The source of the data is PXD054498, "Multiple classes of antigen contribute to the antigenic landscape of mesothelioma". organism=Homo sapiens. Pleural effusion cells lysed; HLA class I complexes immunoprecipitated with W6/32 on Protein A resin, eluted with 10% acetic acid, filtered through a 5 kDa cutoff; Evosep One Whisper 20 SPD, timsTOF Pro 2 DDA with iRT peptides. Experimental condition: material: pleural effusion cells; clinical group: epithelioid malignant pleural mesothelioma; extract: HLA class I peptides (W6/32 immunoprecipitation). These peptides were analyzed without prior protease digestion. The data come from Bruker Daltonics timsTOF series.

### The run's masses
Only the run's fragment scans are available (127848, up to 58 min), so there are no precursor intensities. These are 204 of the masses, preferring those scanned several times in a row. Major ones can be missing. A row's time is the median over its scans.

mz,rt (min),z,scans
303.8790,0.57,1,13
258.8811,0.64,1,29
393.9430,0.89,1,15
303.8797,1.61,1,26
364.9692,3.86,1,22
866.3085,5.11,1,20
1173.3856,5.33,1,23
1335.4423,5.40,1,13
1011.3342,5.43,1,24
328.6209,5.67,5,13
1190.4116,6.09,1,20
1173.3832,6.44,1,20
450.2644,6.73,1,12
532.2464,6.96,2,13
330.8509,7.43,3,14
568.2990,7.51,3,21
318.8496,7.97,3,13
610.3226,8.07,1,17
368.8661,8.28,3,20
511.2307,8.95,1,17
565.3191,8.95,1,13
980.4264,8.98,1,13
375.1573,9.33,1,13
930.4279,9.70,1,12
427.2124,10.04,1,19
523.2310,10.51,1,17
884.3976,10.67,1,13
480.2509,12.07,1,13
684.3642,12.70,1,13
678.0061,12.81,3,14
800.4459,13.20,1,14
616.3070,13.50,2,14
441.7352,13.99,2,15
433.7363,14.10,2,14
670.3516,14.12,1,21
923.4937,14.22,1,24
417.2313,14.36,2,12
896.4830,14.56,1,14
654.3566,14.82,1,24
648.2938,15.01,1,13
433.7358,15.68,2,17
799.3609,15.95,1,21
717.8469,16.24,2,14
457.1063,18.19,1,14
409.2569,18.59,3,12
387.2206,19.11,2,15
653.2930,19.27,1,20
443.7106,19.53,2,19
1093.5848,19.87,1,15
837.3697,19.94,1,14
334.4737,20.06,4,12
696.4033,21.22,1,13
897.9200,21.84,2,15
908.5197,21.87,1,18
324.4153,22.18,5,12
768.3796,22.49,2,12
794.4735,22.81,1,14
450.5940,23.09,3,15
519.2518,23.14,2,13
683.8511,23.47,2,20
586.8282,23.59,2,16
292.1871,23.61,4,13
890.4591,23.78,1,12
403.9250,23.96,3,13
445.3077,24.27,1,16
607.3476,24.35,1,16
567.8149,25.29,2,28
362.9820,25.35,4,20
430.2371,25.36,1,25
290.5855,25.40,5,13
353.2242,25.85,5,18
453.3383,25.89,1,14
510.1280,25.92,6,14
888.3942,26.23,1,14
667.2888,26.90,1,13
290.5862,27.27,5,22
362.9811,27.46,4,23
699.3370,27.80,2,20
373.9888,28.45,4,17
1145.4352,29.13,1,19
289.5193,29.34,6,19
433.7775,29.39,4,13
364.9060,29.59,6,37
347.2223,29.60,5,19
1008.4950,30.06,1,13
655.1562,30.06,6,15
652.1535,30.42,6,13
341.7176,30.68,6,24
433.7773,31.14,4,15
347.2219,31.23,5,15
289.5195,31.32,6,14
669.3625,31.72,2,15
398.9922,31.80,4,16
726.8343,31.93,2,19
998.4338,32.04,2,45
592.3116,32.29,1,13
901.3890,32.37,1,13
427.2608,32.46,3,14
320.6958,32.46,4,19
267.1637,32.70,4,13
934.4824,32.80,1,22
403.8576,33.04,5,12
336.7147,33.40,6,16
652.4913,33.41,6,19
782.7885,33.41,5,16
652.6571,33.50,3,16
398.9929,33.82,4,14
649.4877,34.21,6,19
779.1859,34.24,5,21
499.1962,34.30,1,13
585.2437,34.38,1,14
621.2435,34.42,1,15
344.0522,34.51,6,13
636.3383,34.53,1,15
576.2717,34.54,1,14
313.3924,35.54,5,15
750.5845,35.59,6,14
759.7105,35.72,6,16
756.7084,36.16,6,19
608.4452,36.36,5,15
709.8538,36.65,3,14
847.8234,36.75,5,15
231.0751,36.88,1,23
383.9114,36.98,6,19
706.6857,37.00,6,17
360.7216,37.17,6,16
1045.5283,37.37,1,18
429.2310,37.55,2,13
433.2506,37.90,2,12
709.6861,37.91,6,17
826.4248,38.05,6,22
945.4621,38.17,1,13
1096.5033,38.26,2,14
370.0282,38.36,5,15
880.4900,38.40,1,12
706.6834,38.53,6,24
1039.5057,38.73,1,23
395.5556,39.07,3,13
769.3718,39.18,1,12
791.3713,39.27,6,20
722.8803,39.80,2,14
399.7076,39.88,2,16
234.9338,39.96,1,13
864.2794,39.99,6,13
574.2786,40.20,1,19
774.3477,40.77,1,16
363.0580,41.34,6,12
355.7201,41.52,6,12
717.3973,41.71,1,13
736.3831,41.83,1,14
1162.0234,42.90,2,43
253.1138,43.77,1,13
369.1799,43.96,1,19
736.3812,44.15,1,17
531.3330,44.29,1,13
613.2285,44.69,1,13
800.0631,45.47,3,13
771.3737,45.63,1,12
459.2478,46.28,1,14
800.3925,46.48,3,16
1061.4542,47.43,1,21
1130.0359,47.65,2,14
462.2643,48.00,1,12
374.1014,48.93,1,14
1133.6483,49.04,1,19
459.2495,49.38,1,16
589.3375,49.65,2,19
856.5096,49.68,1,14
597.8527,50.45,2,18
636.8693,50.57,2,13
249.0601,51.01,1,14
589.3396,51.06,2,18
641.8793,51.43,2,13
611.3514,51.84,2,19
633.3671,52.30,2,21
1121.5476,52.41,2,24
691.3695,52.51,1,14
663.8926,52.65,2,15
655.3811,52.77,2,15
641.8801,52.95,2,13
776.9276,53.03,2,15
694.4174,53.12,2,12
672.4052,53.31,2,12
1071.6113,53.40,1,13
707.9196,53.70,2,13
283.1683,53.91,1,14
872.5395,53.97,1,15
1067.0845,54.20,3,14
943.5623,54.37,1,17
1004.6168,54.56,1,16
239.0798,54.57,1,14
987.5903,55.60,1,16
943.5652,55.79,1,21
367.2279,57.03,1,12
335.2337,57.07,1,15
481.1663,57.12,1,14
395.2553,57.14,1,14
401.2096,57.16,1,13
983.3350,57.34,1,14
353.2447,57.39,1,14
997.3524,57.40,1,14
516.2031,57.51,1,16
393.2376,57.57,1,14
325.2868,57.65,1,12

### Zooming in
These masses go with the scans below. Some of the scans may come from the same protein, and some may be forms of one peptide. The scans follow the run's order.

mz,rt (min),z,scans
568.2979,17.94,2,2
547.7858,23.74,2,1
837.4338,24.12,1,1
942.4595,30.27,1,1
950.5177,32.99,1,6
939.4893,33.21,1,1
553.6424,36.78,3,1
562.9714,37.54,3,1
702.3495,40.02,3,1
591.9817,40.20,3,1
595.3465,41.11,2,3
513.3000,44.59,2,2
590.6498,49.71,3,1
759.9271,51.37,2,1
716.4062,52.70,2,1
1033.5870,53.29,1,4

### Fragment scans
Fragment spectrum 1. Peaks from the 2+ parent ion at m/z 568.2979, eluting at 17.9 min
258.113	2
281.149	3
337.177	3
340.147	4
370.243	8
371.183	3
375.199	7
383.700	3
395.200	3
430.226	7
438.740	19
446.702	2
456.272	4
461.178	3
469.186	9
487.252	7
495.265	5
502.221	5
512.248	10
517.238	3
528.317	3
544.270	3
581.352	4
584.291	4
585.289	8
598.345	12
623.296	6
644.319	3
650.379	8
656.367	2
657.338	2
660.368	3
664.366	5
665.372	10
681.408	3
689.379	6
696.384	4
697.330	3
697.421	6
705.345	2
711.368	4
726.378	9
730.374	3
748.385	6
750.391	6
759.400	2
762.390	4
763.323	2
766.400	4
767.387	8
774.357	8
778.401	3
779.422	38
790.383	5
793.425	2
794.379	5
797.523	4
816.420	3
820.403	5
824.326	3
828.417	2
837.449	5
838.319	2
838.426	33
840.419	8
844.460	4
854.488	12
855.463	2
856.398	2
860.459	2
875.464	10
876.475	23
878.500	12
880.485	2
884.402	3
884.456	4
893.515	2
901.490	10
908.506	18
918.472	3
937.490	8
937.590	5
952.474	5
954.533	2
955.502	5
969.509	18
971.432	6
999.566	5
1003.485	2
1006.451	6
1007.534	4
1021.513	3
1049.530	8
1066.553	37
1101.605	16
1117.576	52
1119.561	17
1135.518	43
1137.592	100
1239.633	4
Ranked matches:
1. QEVEVKAAVY (very strong)
Source protein: Complement C3 (C3, P01024)
Marked peaks: {"258.113": "b2", "281.149": "y2", "340.147": "b3-17", "383.700": "b7-18^2", "469.186": "b4-17", "495.265": "y9-18^2", "585.289": "b5", "650.379": "y6", "696.384": "b6-17", "762.390": "y7-17", "766.400": "b7-18", "767.387": "b7-17", "779.422": "y7", "837.449": "b8-18", "838.426": "b8-17", "855.463": "b8", "860.459": "y8-18", "878.500": "y8", "937.490": "b9-17", "954.533": "b9", "1007.534": "y9"}

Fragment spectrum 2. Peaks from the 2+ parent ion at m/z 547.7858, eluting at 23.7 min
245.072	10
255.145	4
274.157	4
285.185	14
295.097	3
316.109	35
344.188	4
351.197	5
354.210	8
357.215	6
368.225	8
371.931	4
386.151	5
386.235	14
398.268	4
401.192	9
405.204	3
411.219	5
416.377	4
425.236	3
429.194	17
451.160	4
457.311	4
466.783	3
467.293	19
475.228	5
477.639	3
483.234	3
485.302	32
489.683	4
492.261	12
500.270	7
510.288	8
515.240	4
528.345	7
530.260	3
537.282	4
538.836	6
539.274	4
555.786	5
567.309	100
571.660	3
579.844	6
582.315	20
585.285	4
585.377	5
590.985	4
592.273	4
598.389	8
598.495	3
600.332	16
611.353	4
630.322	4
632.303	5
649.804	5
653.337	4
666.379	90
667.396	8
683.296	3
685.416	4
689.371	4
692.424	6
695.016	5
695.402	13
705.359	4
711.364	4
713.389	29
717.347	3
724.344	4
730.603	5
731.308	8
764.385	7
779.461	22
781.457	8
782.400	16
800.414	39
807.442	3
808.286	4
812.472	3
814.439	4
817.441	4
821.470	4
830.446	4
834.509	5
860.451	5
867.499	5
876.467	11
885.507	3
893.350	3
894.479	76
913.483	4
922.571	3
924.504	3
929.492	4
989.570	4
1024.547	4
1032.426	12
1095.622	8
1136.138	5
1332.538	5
Ranked matches:
1. AEDLVGKSLY (very strong)
Source protein: Complement C3 (C3, P01024)
Marked peaks: {"245.072": "internal ED", "285.185": "internal VGK", "316.109": "b3", "386.235": "internal GKSL", "398.268": "internal LVGK", "429.194": "b4", "510.288": "y4", "539.274": "parent-17^2", "567.309": "y5", "585.285": "b6", "666.379": "y6", "713.389": "b7", "779.461": "y7", "782.400": "b8-18", "800.414": "b8", "876.467": "y8-18", "885.507": "a9", "894.479": "y8", "913.483": "b9"}

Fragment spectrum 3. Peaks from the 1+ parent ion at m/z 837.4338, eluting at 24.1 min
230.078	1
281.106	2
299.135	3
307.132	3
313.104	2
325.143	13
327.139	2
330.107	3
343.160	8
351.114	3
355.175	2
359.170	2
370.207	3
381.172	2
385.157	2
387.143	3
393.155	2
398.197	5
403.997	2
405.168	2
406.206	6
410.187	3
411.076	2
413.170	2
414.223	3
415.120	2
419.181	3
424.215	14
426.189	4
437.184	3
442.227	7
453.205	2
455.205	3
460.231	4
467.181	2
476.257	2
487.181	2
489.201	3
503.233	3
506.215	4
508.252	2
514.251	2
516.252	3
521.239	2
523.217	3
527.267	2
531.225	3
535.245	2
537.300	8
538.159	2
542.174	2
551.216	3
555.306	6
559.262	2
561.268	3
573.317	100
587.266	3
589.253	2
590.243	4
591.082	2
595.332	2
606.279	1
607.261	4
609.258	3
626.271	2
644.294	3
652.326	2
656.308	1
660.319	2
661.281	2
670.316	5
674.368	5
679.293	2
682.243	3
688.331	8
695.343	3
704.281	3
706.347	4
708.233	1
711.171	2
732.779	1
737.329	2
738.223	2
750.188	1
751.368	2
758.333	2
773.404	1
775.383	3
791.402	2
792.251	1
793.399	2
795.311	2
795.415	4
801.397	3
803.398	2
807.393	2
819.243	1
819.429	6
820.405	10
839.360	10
Ranked matches:
1. YTPGSTVL (very strong)
Source protein: Complement C3 (C3, P01024)
Marked peaks: {"343.160": "internal TPGS", "419.181": "b4", "442.227": "internal PGSTV", "476.257": "y5", "506.215": "b5", "555.306": "y6-18", "573.317": "y6", "589.253": "b6-18", "607.261": "b6", "674.368": "y7", "688.331": "b7-18", "706.347": "b7", "819.429": "parent-18", "820.405": "parent-17"}

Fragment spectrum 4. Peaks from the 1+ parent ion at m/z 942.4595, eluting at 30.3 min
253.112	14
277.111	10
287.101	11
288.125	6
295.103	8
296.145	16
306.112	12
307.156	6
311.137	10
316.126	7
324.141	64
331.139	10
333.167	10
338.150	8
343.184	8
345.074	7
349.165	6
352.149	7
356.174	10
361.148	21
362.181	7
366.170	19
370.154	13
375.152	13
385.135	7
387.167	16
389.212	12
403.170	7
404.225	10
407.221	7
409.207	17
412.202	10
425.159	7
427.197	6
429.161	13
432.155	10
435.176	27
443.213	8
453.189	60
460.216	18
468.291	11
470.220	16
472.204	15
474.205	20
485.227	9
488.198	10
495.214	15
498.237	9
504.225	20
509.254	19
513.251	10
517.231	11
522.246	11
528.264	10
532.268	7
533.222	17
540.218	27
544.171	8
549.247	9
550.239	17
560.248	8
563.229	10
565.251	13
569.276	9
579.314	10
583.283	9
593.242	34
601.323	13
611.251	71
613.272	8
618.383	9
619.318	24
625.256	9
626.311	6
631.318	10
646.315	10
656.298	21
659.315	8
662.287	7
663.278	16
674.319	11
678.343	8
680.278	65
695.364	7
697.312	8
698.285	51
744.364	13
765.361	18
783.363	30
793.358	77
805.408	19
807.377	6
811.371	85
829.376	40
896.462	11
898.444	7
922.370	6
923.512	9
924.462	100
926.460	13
Ranked matches:
1. HWESASLL (very strong)
Source protein: Complement C3 (C3, P01024)
Marked peaks: {"296.145": "a2", "316.126": "internal WE", "324.141": "b2", "375.152": "internal ESAS", "453.189": "b3", "540.218": "b4", "593.242": "b5-18", "601.323": "y6-18", "611.251": "b5", "619.318": "y6", "680.278": "b6-18", "698.285": "b6", "793.358": "b7-18", "805.408": "y7", "811.371": "b7", "924.462": "parent-18"}

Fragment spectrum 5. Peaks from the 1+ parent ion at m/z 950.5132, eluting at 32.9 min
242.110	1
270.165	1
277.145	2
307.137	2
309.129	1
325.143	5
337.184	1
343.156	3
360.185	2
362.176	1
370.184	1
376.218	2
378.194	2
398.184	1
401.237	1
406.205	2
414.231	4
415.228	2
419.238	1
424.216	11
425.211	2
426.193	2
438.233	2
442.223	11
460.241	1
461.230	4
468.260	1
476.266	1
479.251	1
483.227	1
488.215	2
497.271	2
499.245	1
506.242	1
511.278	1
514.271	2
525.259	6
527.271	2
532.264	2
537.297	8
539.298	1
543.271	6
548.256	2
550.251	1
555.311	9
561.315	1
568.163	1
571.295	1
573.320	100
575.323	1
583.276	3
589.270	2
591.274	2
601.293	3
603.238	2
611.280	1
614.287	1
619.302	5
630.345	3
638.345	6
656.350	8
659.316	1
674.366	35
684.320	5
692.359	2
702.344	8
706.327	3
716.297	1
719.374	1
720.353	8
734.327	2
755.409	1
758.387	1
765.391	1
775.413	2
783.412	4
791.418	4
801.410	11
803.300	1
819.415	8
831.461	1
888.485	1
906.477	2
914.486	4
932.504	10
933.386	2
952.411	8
Relative to scan 3, the neutral mass is about 113.08 Da heavier. The peaks in common include scan 3's y5, y6 and y7. Shifted by that mass: scan 3's b4 to 532.264 (b5 here), b5 to 619.302 (b6 here), b6 to 720.353 (b7 here), b7 to 819.415 (b8 here).
Ranked matches:
1. IYTPGSTVL (very strong)
Source protein: Complement C3 (C3, P01024)
Marked peaks: {"242.110": "internal PGS", "277.145": "b2", "343.156": "internal TPGS", "378.194": "b3", "401.237": "y4-18", "419.238": "y4", "442.223": "internal PGSTV", "476.266": "y5", "514.271": "b5-18", "532.264": "b5", "555.311": "y6-18", "573.320": "y6", "601.293": "b6-18", "619.302": "b6", "656.350": "y7-18", "674.366": "y7", "692.359": "a7", "702.344": "b7-18", "720.353": "b7", "791.418": "a8", "801.410": "b8-18", "819.415": "b8", "932.504": "parent-18"}

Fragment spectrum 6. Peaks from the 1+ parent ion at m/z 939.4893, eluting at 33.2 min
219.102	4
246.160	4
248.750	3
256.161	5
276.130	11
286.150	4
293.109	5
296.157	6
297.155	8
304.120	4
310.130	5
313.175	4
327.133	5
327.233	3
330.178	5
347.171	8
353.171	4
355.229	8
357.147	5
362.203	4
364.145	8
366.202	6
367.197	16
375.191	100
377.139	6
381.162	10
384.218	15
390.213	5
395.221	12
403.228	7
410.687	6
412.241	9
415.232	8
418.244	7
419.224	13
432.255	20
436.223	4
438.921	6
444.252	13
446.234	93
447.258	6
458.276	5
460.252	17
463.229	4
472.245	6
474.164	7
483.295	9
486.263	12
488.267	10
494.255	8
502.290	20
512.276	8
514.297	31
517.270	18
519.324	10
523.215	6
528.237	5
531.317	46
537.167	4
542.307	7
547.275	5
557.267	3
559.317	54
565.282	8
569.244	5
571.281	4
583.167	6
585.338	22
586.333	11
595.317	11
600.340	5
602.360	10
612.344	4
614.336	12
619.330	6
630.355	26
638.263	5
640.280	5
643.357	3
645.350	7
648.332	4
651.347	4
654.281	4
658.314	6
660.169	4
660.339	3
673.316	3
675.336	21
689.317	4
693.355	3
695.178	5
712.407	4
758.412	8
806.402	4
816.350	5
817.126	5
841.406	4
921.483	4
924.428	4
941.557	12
Ranked matches:
1. VFQALAQY (very strong)
Source protein: Complement C3 (C3, P01024)
Marked peaks: {"256.161": "internal ALA", "310.130": "y2", "347.171": "internal FQA", "375.191": "b3", "381.162": "y3", "384.218": "internal QALA", "418.244": "a4", "446.234": "b4", "460.252": "internal FQAL", "494.255": "y4", "531.317": "a5", "542.307": "b5-17", "559.317": "b5", "565.282": "y5", "602.360": "a6", "612.344": "b6-18", "630.355": "b6", "693.355": "y6", "758.412": "b7", "921.483": "parent-18"}

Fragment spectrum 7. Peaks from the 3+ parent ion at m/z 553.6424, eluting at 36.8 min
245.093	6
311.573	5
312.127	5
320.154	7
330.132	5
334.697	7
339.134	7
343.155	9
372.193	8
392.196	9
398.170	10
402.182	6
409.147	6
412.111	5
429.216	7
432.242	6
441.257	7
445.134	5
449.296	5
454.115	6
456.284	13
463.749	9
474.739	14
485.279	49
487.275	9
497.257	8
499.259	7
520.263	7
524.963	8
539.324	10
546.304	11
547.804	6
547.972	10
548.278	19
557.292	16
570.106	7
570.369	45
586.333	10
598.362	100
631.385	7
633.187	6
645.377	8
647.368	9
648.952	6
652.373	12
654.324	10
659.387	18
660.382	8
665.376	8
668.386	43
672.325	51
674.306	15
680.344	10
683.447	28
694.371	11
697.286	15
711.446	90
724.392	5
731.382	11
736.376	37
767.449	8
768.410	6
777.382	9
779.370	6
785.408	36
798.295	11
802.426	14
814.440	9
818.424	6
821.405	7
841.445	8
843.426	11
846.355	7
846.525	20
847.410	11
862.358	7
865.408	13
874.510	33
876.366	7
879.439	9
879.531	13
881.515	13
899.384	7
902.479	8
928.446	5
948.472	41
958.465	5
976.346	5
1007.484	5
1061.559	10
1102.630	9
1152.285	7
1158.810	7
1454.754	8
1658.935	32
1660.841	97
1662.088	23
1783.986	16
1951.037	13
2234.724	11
Ranked matches:
1. RNTLIIYLDKVSHS (very strong)
Source protein: Complement C3 (C3, P01024)
Marked peaks: {"312.127": "y3-18", "330.132": "y3", "372.193": "b3", "456.284": "internal LDKV", "474.739": "y8^2", "485.279": "b4", "547.972": "parent-17^3", "557.292": "y5", "570.369": "a5", "598.362": "b5", "654.324": "y6-18", "672.325": "y6", "683.447": "a6", "711.446": "b6", "785.408": "y7", "874.510": "b7", "948.472": "y8", "1061.559": "y9", "1102.630": "b9"}

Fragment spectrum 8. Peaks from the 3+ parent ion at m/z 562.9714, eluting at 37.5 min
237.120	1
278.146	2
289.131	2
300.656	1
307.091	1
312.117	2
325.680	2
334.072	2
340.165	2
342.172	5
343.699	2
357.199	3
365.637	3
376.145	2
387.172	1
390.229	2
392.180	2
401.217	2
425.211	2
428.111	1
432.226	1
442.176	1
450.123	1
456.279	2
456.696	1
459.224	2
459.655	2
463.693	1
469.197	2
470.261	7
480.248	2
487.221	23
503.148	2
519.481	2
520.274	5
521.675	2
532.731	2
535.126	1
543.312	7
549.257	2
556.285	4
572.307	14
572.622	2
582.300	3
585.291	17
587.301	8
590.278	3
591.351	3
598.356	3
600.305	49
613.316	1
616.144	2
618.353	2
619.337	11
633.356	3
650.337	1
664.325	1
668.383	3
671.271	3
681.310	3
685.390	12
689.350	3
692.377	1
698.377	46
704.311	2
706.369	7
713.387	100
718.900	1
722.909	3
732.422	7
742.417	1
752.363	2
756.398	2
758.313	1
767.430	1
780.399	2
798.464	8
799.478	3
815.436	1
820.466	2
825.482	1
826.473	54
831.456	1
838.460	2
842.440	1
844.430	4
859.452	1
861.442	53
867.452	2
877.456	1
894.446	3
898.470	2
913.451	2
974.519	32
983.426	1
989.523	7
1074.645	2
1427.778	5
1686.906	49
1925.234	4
Ranked matches:
1. DRNTLIIYLDKVSH (very strong)
Source protein: Complement C3 (C3, P01024)
Marked peaks: {"300.656": "b5^2", "342.172": "y3", "357.199": "b6^2", "390.229": "internal IIY", "392.180": "internal YLD", "456.279": "internal LDKV", "459.224": "a4", "470.261": "y4", "487.221": "b4", "520.274": "internal YLDK", "572.307": "a5", "582.300": "b5-18", "585.291": "y5", "600.305": "b5", "685.390": "a6", "698.377": "y6", "713.387": "b6", "722.909": "b12^2", "826.473": "b7", "844.430": "y7-17", "861.442": "y7", "974.519": "y8", "989.523": "b8", "1427.778": "b12-17", "1686.906": "parent"}

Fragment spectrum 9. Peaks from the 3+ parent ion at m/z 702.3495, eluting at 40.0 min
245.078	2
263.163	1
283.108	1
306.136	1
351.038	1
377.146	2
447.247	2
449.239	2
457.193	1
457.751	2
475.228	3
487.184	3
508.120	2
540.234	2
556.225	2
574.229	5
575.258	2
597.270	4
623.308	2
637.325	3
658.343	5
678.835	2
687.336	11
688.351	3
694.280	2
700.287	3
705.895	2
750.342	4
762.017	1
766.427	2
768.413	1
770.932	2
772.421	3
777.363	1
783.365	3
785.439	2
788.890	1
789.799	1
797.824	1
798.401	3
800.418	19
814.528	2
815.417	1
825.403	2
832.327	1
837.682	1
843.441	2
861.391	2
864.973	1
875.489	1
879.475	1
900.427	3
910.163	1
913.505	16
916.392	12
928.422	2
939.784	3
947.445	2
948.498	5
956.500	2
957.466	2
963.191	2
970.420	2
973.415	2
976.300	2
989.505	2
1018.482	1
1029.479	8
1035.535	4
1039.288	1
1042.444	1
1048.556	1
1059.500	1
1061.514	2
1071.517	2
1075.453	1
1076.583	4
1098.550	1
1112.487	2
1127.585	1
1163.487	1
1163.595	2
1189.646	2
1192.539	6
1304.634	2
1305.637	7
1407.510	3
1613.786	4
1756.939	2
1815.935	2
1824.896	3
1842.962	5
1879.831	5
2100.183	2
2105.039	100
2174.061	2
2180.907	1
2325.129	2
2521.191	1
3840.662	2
Ranked matches:
1. SDRNTLIIYLDKVSHSED (very strong)
Source protein: Complement C3 (C3, P01024)
Marked peaks: {"245.078": "y2-18", "487.184": "y4", "687.336": "b6", "688.351": "b6+i", "766.427": "b13^2", "772.421": "a7", "783.365": "y7-18", "800.418": "b7", "913.505": "b8", "916.392": "y8", "1029.479": "y9", "1076.583": "b9", "1189.646": "b10", "1192.539": "y10", "1305.637": "y11", "1842.962": "b16", "2105.039": "parent"}

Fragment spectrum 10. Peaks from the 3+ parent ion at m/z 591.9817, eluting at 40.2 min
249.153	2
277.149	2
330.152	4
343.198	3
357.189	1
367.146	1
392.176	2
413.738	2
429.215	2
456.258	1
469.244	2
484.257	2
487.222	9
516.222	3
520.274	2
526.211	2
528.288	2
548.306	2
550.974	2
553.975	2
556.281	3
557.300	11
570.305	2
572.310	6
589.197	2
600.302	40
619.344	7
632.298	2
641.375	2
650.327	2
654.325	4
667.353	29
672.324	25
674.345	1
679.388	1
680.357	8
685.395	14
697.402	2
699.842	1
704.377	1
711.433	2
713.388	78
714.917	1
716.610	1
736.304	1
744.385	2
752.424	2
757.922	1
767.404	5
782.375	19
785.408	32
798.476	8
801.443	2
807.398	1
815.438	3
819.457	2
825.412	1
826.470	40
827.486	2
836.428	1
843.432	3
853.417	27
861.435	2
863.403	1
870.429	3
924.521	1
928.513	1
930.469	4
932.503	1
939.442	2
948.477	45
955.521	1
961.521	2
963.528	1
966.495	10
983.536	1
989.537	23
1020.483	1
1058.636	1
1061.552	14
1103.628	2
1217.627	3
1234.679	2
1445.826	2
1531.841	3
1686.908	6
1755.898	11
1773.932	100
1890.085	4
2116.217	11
Compared with scan 8, this peptide measures about 87.03 Da heavier. The peaks in common include that scan's b4, b5, b6, b6^2, b7 and b8. Shifted by that mass: scan 8's y4 to 557.300 (y5 here), y5 to 672.324 (y6 here), y6 to 785.408 (y7 here), y7 to 948.477 (y8 here), y8 to 1061.552 (y9 here).
Ranked matches:
1. DRNTLIIYLDKVSHS (very strong)
Source protein: Complement C3 (C3, P01024)
Marked peaks: {"249.153": "internal IY-28", "277.149": "internal IY", "343.198": "internal DKV", "357.189": "b6^2", "392.176": "internal YLD", "413.738": "b7^2", "429.215": "y4", "487.222": "b4", "520.274": "internal YLDK", "557.300": "y5", "572.310": "a5", "600.302": "b5", "654.325": "y6-18", "672.324": "y6", "685.395": "a6", "713.388": "b6", "757.922": "b13-17^2", "767.404": "y7-18", "785.408": "y7", "798.476": "a7", "826.470": "b7", "827.486": "b7+i", "930.469": "y8-18", "948.477": "y8", "989.537": "b8", "1061.552": "y9", "1217.627": "b10", "1531.841": "b13", "1773.932": "parent"}

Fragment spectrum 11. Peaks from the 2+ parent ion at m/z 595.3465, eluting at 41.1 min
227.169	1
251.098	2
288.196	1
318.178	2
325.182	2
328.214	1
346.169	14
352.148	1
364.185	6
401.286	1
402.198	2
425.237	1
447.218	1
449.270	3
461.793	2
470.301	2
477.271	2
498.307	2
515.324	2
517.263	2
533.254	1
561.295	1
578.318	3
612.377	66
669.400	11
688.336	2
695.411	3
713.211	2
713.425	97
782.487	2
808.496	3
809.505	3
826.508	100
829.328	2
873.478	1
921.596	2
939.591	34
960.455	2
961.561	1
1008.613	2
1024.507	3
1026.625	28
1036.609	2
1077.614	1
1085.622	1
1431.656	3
Ranked matches:
1. YSIITPNILR (very strong)
Source protein: Complement C3 (C3, P01024)
Marked peaks: {"227.169": "internal II", "251.098": "b2", "288.196": "y2", "325.182": "internal PNI", "346.169": "b3-18", "364.185": "b3", "401.286": "y3", "449.270": "a4", "461.793": "y8-17^2", "470.301": "y8^2", "477.271": "b4", "498.307": "y4-17", "515.324": "y4", "578.318": "b5", "612.377": "y5", "695.411": "y6-18", "713.425": "y6", "808.496": "y7-18", "826.508": "y7", "921.596": "y8-18", "939.591": "y8", "1008.613": "y9-18", "1026.625": "y9"}

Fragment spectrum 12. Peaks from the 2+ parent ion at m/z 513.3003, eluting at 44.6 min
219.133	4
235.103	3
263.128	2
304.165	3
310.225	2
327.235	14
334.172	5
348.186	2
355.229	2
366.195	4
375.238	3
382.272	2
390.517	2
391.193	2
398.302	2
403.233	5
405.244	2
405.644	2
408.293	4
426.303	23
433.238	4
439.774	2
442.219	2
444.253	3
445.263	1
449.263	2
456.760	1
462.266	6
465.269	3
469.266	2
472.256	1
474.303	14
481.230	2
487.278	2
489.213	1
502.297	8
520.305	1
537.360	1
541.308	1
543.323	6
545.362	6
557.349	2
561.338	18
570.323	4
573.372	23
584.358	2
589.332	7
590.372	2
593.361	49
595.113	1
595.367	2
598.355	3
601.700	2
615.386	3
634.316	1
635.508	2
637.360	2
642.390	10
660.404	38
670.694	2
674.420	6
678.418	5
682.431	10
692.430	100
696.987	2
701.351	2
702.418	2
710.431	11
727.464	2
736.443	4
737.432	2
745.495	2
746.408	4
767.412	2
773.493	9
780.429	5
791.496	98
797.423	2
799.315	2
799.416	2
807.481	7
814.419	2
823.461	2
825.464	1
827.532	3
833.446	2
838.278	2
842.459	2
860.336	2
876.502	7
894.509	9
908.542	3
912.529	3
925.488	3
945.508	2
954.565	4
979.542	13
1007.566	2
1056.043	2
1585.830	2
Ranked matches:
1. AYVVKVFSL (very strong)
Source protein: Complement C3 (C3, P01024)
Marked peaks: {"219.133": "y2", "235.103": "b2", "327.235": "internal VVK", "334.172": "b3", "348.186": "y3-18", "366.195": "y3", "375.238": "internal KVF", "405.244": "a4", "426.303": "internal VVKV", "433.238": "b4", "462.266": "internal KVFS", "465.269": "y4", "469.266": "y8-17^2", "474.303": "internal VKVF", "543.323": "b5-18", "561.338": "b5", "593.361": "y5", "642.390": "b6-18", "660.404": "b6", "674.420": "y6-18", "692.430": "y6", "773.493": "y7-18", "791.496": "y7", "807.481": "b7", "876.502": "b8-18", "894.509": "b8", "954.565": "y8"}

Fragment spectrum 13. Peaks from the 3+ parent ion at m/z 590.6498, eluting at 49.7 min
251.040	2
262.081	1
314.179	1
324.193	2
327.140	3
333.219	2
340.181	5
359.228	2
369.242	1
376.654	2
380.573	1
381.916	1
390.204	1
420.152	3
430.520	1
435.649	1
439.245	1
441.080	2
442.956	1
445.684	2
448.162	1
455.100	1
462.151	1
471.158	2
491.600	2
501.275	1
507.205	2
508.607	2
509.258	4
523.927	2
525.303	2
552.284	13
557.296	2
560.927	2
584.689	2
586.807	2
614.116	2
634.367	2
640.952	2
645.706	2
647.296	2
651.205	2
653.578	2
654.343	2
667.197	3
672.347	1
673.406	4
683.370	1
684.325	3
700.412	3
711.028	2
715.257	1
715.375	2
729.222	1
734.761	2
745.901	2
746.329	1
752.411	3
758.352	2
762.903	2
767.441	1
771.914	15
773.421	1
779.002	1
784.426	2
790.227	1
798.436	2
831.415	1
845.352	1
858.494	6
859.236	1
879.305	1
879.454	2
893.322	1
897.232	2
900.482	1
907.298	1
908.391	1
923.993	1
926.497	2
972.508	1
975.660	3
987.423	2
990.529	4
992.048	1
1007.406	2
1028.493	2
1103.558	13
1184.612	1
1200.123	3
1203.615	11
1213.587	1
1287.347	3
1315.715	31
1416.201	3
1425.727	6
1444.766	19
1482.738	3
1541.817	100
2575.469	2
Ranked matches:
1. DIPELVNMGQWKIRA (very strong)
Source protein: Complement C3 (C3, P01024)
Marked peaks: {"340.181": "internal IPE", "359.228": "y3", "439.245": "internal PELV", "552.284": "y9^2", "673.406": "y5", "684.325": "internal PELVNM", "762.903": "b13^2", "784.426": "y6-17", "858.494": "y7", "972.508": "y8-17", "1103.558": "y9", "1315.715": "y11", "1444.766": "y12", "1541.817": "y13"}

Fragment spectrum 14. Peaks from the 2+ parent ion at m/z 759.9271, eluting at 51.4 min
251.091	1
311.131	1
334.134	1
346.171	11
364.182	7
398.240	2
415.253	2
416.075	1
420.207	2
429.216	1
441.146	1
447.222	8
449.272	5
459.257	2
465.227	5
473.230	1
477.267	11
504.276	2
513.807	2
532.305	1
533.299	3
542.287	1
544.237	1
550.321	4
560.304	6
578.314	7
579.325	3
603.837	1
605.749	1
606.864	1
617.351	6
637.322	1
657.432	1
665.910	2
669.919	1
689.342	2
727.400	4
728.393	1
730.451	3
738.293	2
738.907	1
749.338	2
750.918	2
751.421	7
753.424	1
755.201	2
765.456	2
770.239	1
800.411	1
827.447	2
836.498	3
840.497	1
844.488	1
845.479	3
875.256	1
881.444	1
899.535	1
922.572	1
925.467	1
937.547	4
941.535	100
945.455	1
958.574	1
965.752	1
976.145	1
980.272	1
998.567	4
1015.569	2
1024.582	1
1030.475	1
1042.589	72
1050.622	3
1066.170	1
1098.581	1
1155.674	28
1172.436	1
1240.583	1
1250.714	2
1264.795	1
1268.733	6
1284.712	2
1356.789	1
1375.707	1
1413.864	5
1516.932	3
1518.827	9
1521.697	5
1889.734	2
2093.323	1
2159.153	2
Compared with scan 11, the neutral mass is about 329.16 Da heavier. Shared peaks include scan 11's b2, b3, b4 and b5. Moved by the same mass: scan 11's y2 to 617.351 (y5 here), y3 to 730.451 (y6 here), y4 to 844.488 (y7 here), y5 to 941.535 (y8 here), y6 to 1042.589 (y9 here).
Ranked matches:
1. YSIITPNILRLES (very strong)
Source protein: Complement C3 (C3, P01024)
Marked peaks: {"251.091": "b2", "346.171": "b3-18", "364.182": "b3", "415.253": "internal SIIT", "449.272": "a4", "459.257": "b4-18", "477.267": "b4", "504.276": "y4", "550.321": "a5", "560.304": "b5-18", "578.314": "b5", "579.325": "b5+i", "617.351": "y5", "730.451": "y6", "750.918": "parent-18^2", "751.421": "parent-17^2", "827.447": "y7-17", "844.488": "y7", "941.535": "y8", "998.567": "b9-17", "1015.569": "b9", "1024.582": "y9-18", "1042.589": "y9", "1155.674": "y10", "1250.714": "y11-18", "1268.733": "y11", "1284.712": "b11", "1518.827": "parent"}

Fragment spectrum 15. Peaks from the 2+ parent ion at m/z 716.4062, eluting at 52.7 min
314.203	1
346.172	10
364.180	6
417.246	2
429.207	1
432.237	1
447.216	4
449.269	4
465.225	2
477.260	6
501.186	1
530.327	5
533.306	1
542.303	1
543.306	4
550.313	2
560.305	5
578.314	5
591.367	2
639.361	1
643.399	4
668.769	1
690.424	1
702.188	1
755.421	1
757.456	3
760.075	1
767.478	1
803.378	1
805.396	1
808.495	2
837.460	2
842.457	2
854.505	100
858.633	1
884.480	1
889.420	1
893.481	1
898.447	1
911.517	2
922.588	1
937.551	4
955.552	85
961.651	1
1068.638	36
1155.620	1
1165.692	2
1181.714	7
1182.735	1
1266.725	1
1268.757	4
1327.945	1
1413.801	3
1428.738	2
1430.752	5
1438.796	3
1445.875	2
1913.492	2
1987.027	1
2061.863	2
Relative to scan 14, this peptide measures about 87.04 Da lighter. The peaks in common include that scan's b3, b4 and b5. Shifted by that mass: that scan's y6 to 643.399 (y5 here), y7 to 757.456 (y6 here), y8 to 854.505 (y7 here), y9 to 955.552 (y8 here), y10 to 1068.638 (y9 here).
Ranked matches:
1. YSIITPNILRLE (very strong)
Source protein: Complement C3 (C3, P01024)
Marked peaks: {"314.203": "internal SII", "346.172": "b3-18", "364.180": "b3", "417.246": "y3", "449.269": "a4", "477.260": "b4", "530.327": "y4", "550.313": "a5", "560.305": "b5-18", "578.314": "b5", "591.367": "y10^2", "643.399": "y5", "757.456": "y6", "837.460": "y7-17", "854.505": "y7", "884.480": "b8-18", "937.551": "y8-18", "955.552": "y8", "1068.638": "y9", "1181.714": "y10", "1182.735": "y10+i", "1266.725": "b11-18", "1268.757": "y11"}

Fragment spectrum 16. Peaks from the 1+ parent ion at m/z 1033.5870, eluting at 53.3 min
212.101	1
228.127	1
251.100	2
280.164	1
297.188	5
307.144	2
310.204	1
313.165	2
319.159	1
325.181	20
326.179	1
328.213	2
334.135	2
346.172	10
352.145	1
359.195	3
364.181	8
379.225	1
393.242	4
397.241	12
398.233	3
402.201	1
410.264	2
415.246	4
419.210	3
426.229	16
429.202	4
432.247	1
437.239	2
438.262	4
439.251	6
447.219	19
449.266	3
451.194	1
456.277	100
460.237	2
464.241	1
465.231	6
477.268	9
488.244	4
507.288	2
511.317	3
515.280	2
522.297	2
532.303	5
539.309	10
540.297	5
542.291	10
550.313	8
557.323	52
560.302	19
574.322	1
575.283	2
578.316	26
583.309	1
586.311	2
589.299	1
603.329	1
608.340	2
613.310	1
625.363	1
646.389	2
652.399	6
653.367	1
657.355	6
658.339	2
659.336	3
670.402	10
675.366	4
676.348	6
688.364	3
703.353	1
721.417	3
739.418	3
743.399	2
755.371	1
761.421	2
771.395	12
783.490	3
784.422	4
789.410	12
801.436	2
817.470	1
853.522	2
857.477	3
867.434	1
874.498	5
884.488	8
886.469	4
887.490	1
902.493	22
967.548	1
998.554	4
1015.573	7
Against scan 11, the neutral mass is about 156.10 Da lighter. Recurring here: that scan's b2, b3, b4 and b5. Moved by the same mass: scan 11's y5 to 456.277 (y4 here), y6 to 557.323 (y5 here), y7 to 670.402 (y6 here), y8 to 783.490 (y7 here).
Ranked matches:
1. YSIITPNIL (very strong)
Source protein: Complement C3 (C3, P01024)
Marked peaks: {"212.101": "internal PN", "251.100": "b2", "325.181": "internal PNI", "326.179": "internal PNI+i", "364.181": "b3", "415.246": "internal SIIT", "426.229": "internal ITPN", "438.262": "y4-18", "439.251": "y4-17", "449.266": "a4", "456.277": "y4", "477.268": "b4", "539.309": "y5-18", "540.297": "y5-17", "550.313": "a5", "557.323": "y5", "560.302": "b5-18", "578.316": "b5", "652.399": "y6-18", "653.367": "y6-17", "657.355": "b6-18", "670.402": "y6", "675.366": "b6", "761.421": "a7", "771.395": "b7-18", "783.490": "y7", "789.410": "b7", "874.498": "a8", "884.488": "b8-18", "902.493": "b8", "1015.573": "parent-18"}

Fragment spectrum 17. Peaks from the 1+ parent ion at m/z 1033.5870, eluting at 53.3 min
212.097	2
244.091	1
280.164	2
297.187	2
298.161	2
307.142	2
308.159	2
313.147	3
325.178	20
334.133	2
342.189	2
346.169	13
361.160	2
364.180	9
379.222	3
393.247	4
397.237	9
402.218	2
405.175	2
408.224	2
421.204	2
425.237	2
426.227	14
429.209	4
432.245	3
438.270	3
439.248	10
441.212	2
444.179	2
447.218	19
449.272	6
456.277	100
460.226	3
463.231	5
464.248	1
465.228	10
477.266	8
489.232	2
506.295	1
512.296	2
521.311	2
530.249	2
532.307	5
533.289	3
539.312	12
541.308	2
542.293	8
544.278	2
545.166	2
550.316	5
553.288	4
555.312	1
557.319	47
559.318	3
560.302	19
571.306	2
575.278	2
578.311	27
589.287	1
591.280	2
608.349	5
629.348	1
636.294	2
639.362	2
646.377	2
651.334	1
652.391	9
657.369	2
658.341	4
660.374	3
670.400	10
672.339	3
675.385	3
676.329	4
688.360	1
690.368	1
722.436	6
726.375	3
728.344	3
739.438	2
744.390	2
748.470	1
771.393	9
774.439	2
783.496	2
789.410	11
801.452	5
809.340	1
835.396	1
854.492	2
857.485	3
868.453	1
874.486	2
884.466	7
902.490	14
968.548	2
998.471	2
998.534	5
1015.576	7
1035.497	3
The same precursor as scan 16 and at about the same time. Shared peaks include scan 16's b4, b5, b7, b8, y4, y5, y6 and y7.
Ranked matches:
1. YSIITPNIL (very strong)
Source protein: Complement C3 (C3, P01024)
Marked peaks: {"212.097": "internal PN", "313.147": "internal TPN", "325.178": "internal PNI", "364.180": "b3", "426.227": "internal ITPN", "438.270": "y4-18", "439.248": "y4-17", "449.272": "a4", "456.277": "y4", "477.266": "b4", "539.312": "y5-18", "550.316": "a5", "557.319": "y5", "560.302": "b5-18", "578.311": "b5", "652.391": "y6-18", "657.369": "b6-18", "670.400": "y6", "675.385": "b6", "771.393": "b7-18", "783.496": "y7", "789.410": "b7", "874.486": "a8", "884.466": "b8-18", "902.490": "b8", "1015.576": "parent-18"}

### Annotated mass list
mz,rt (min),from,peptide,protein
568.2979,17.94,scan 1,QEVEVKAAVY,C3
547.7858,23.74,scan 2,AEDLVGKSLY,C3
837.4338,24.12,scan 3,YTPGSTVL,C3
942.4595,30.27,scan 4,HWESASLL,C3
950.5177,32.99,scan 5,IYTPGSTVL,C3
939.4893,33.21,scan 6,VFQALAQY,C3
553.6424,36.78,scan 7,RNTLIIYLDKVSHS,C3
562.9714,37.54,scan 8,DRNTLIIYLDKVSH,C3
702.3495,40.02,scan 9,SDRNTLIIYLDKVSHSED,C3
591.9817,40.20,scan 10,DRNTLIIYLDKVSHS,C3
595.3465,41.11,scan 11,YSIITPNILR,C3
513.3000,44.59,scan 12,AYVVKVFSL,C3
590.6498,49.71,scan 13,DIPELVNMGQWKIRA,C3
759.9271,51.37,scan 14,YSIITPNILRLES,C3
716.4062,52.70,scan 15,YSIITPNILRLE,C3
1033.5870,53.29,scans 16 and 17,YSIITPNIL,C3

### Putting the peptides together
- Scans 1, 2, 3, 4, 5, 6, 7, 8, 9, 10, 11, 12, 13, 14, 15, 16 and 17: 16 peptides of Complement C3 (C3, P01024). These scans cover residues 26-38, 138-146, 194-208, 316-325, 908-917, 1080-1088, 1275-1282, 1312-1319 and 1439-1456 of its 1663 residues.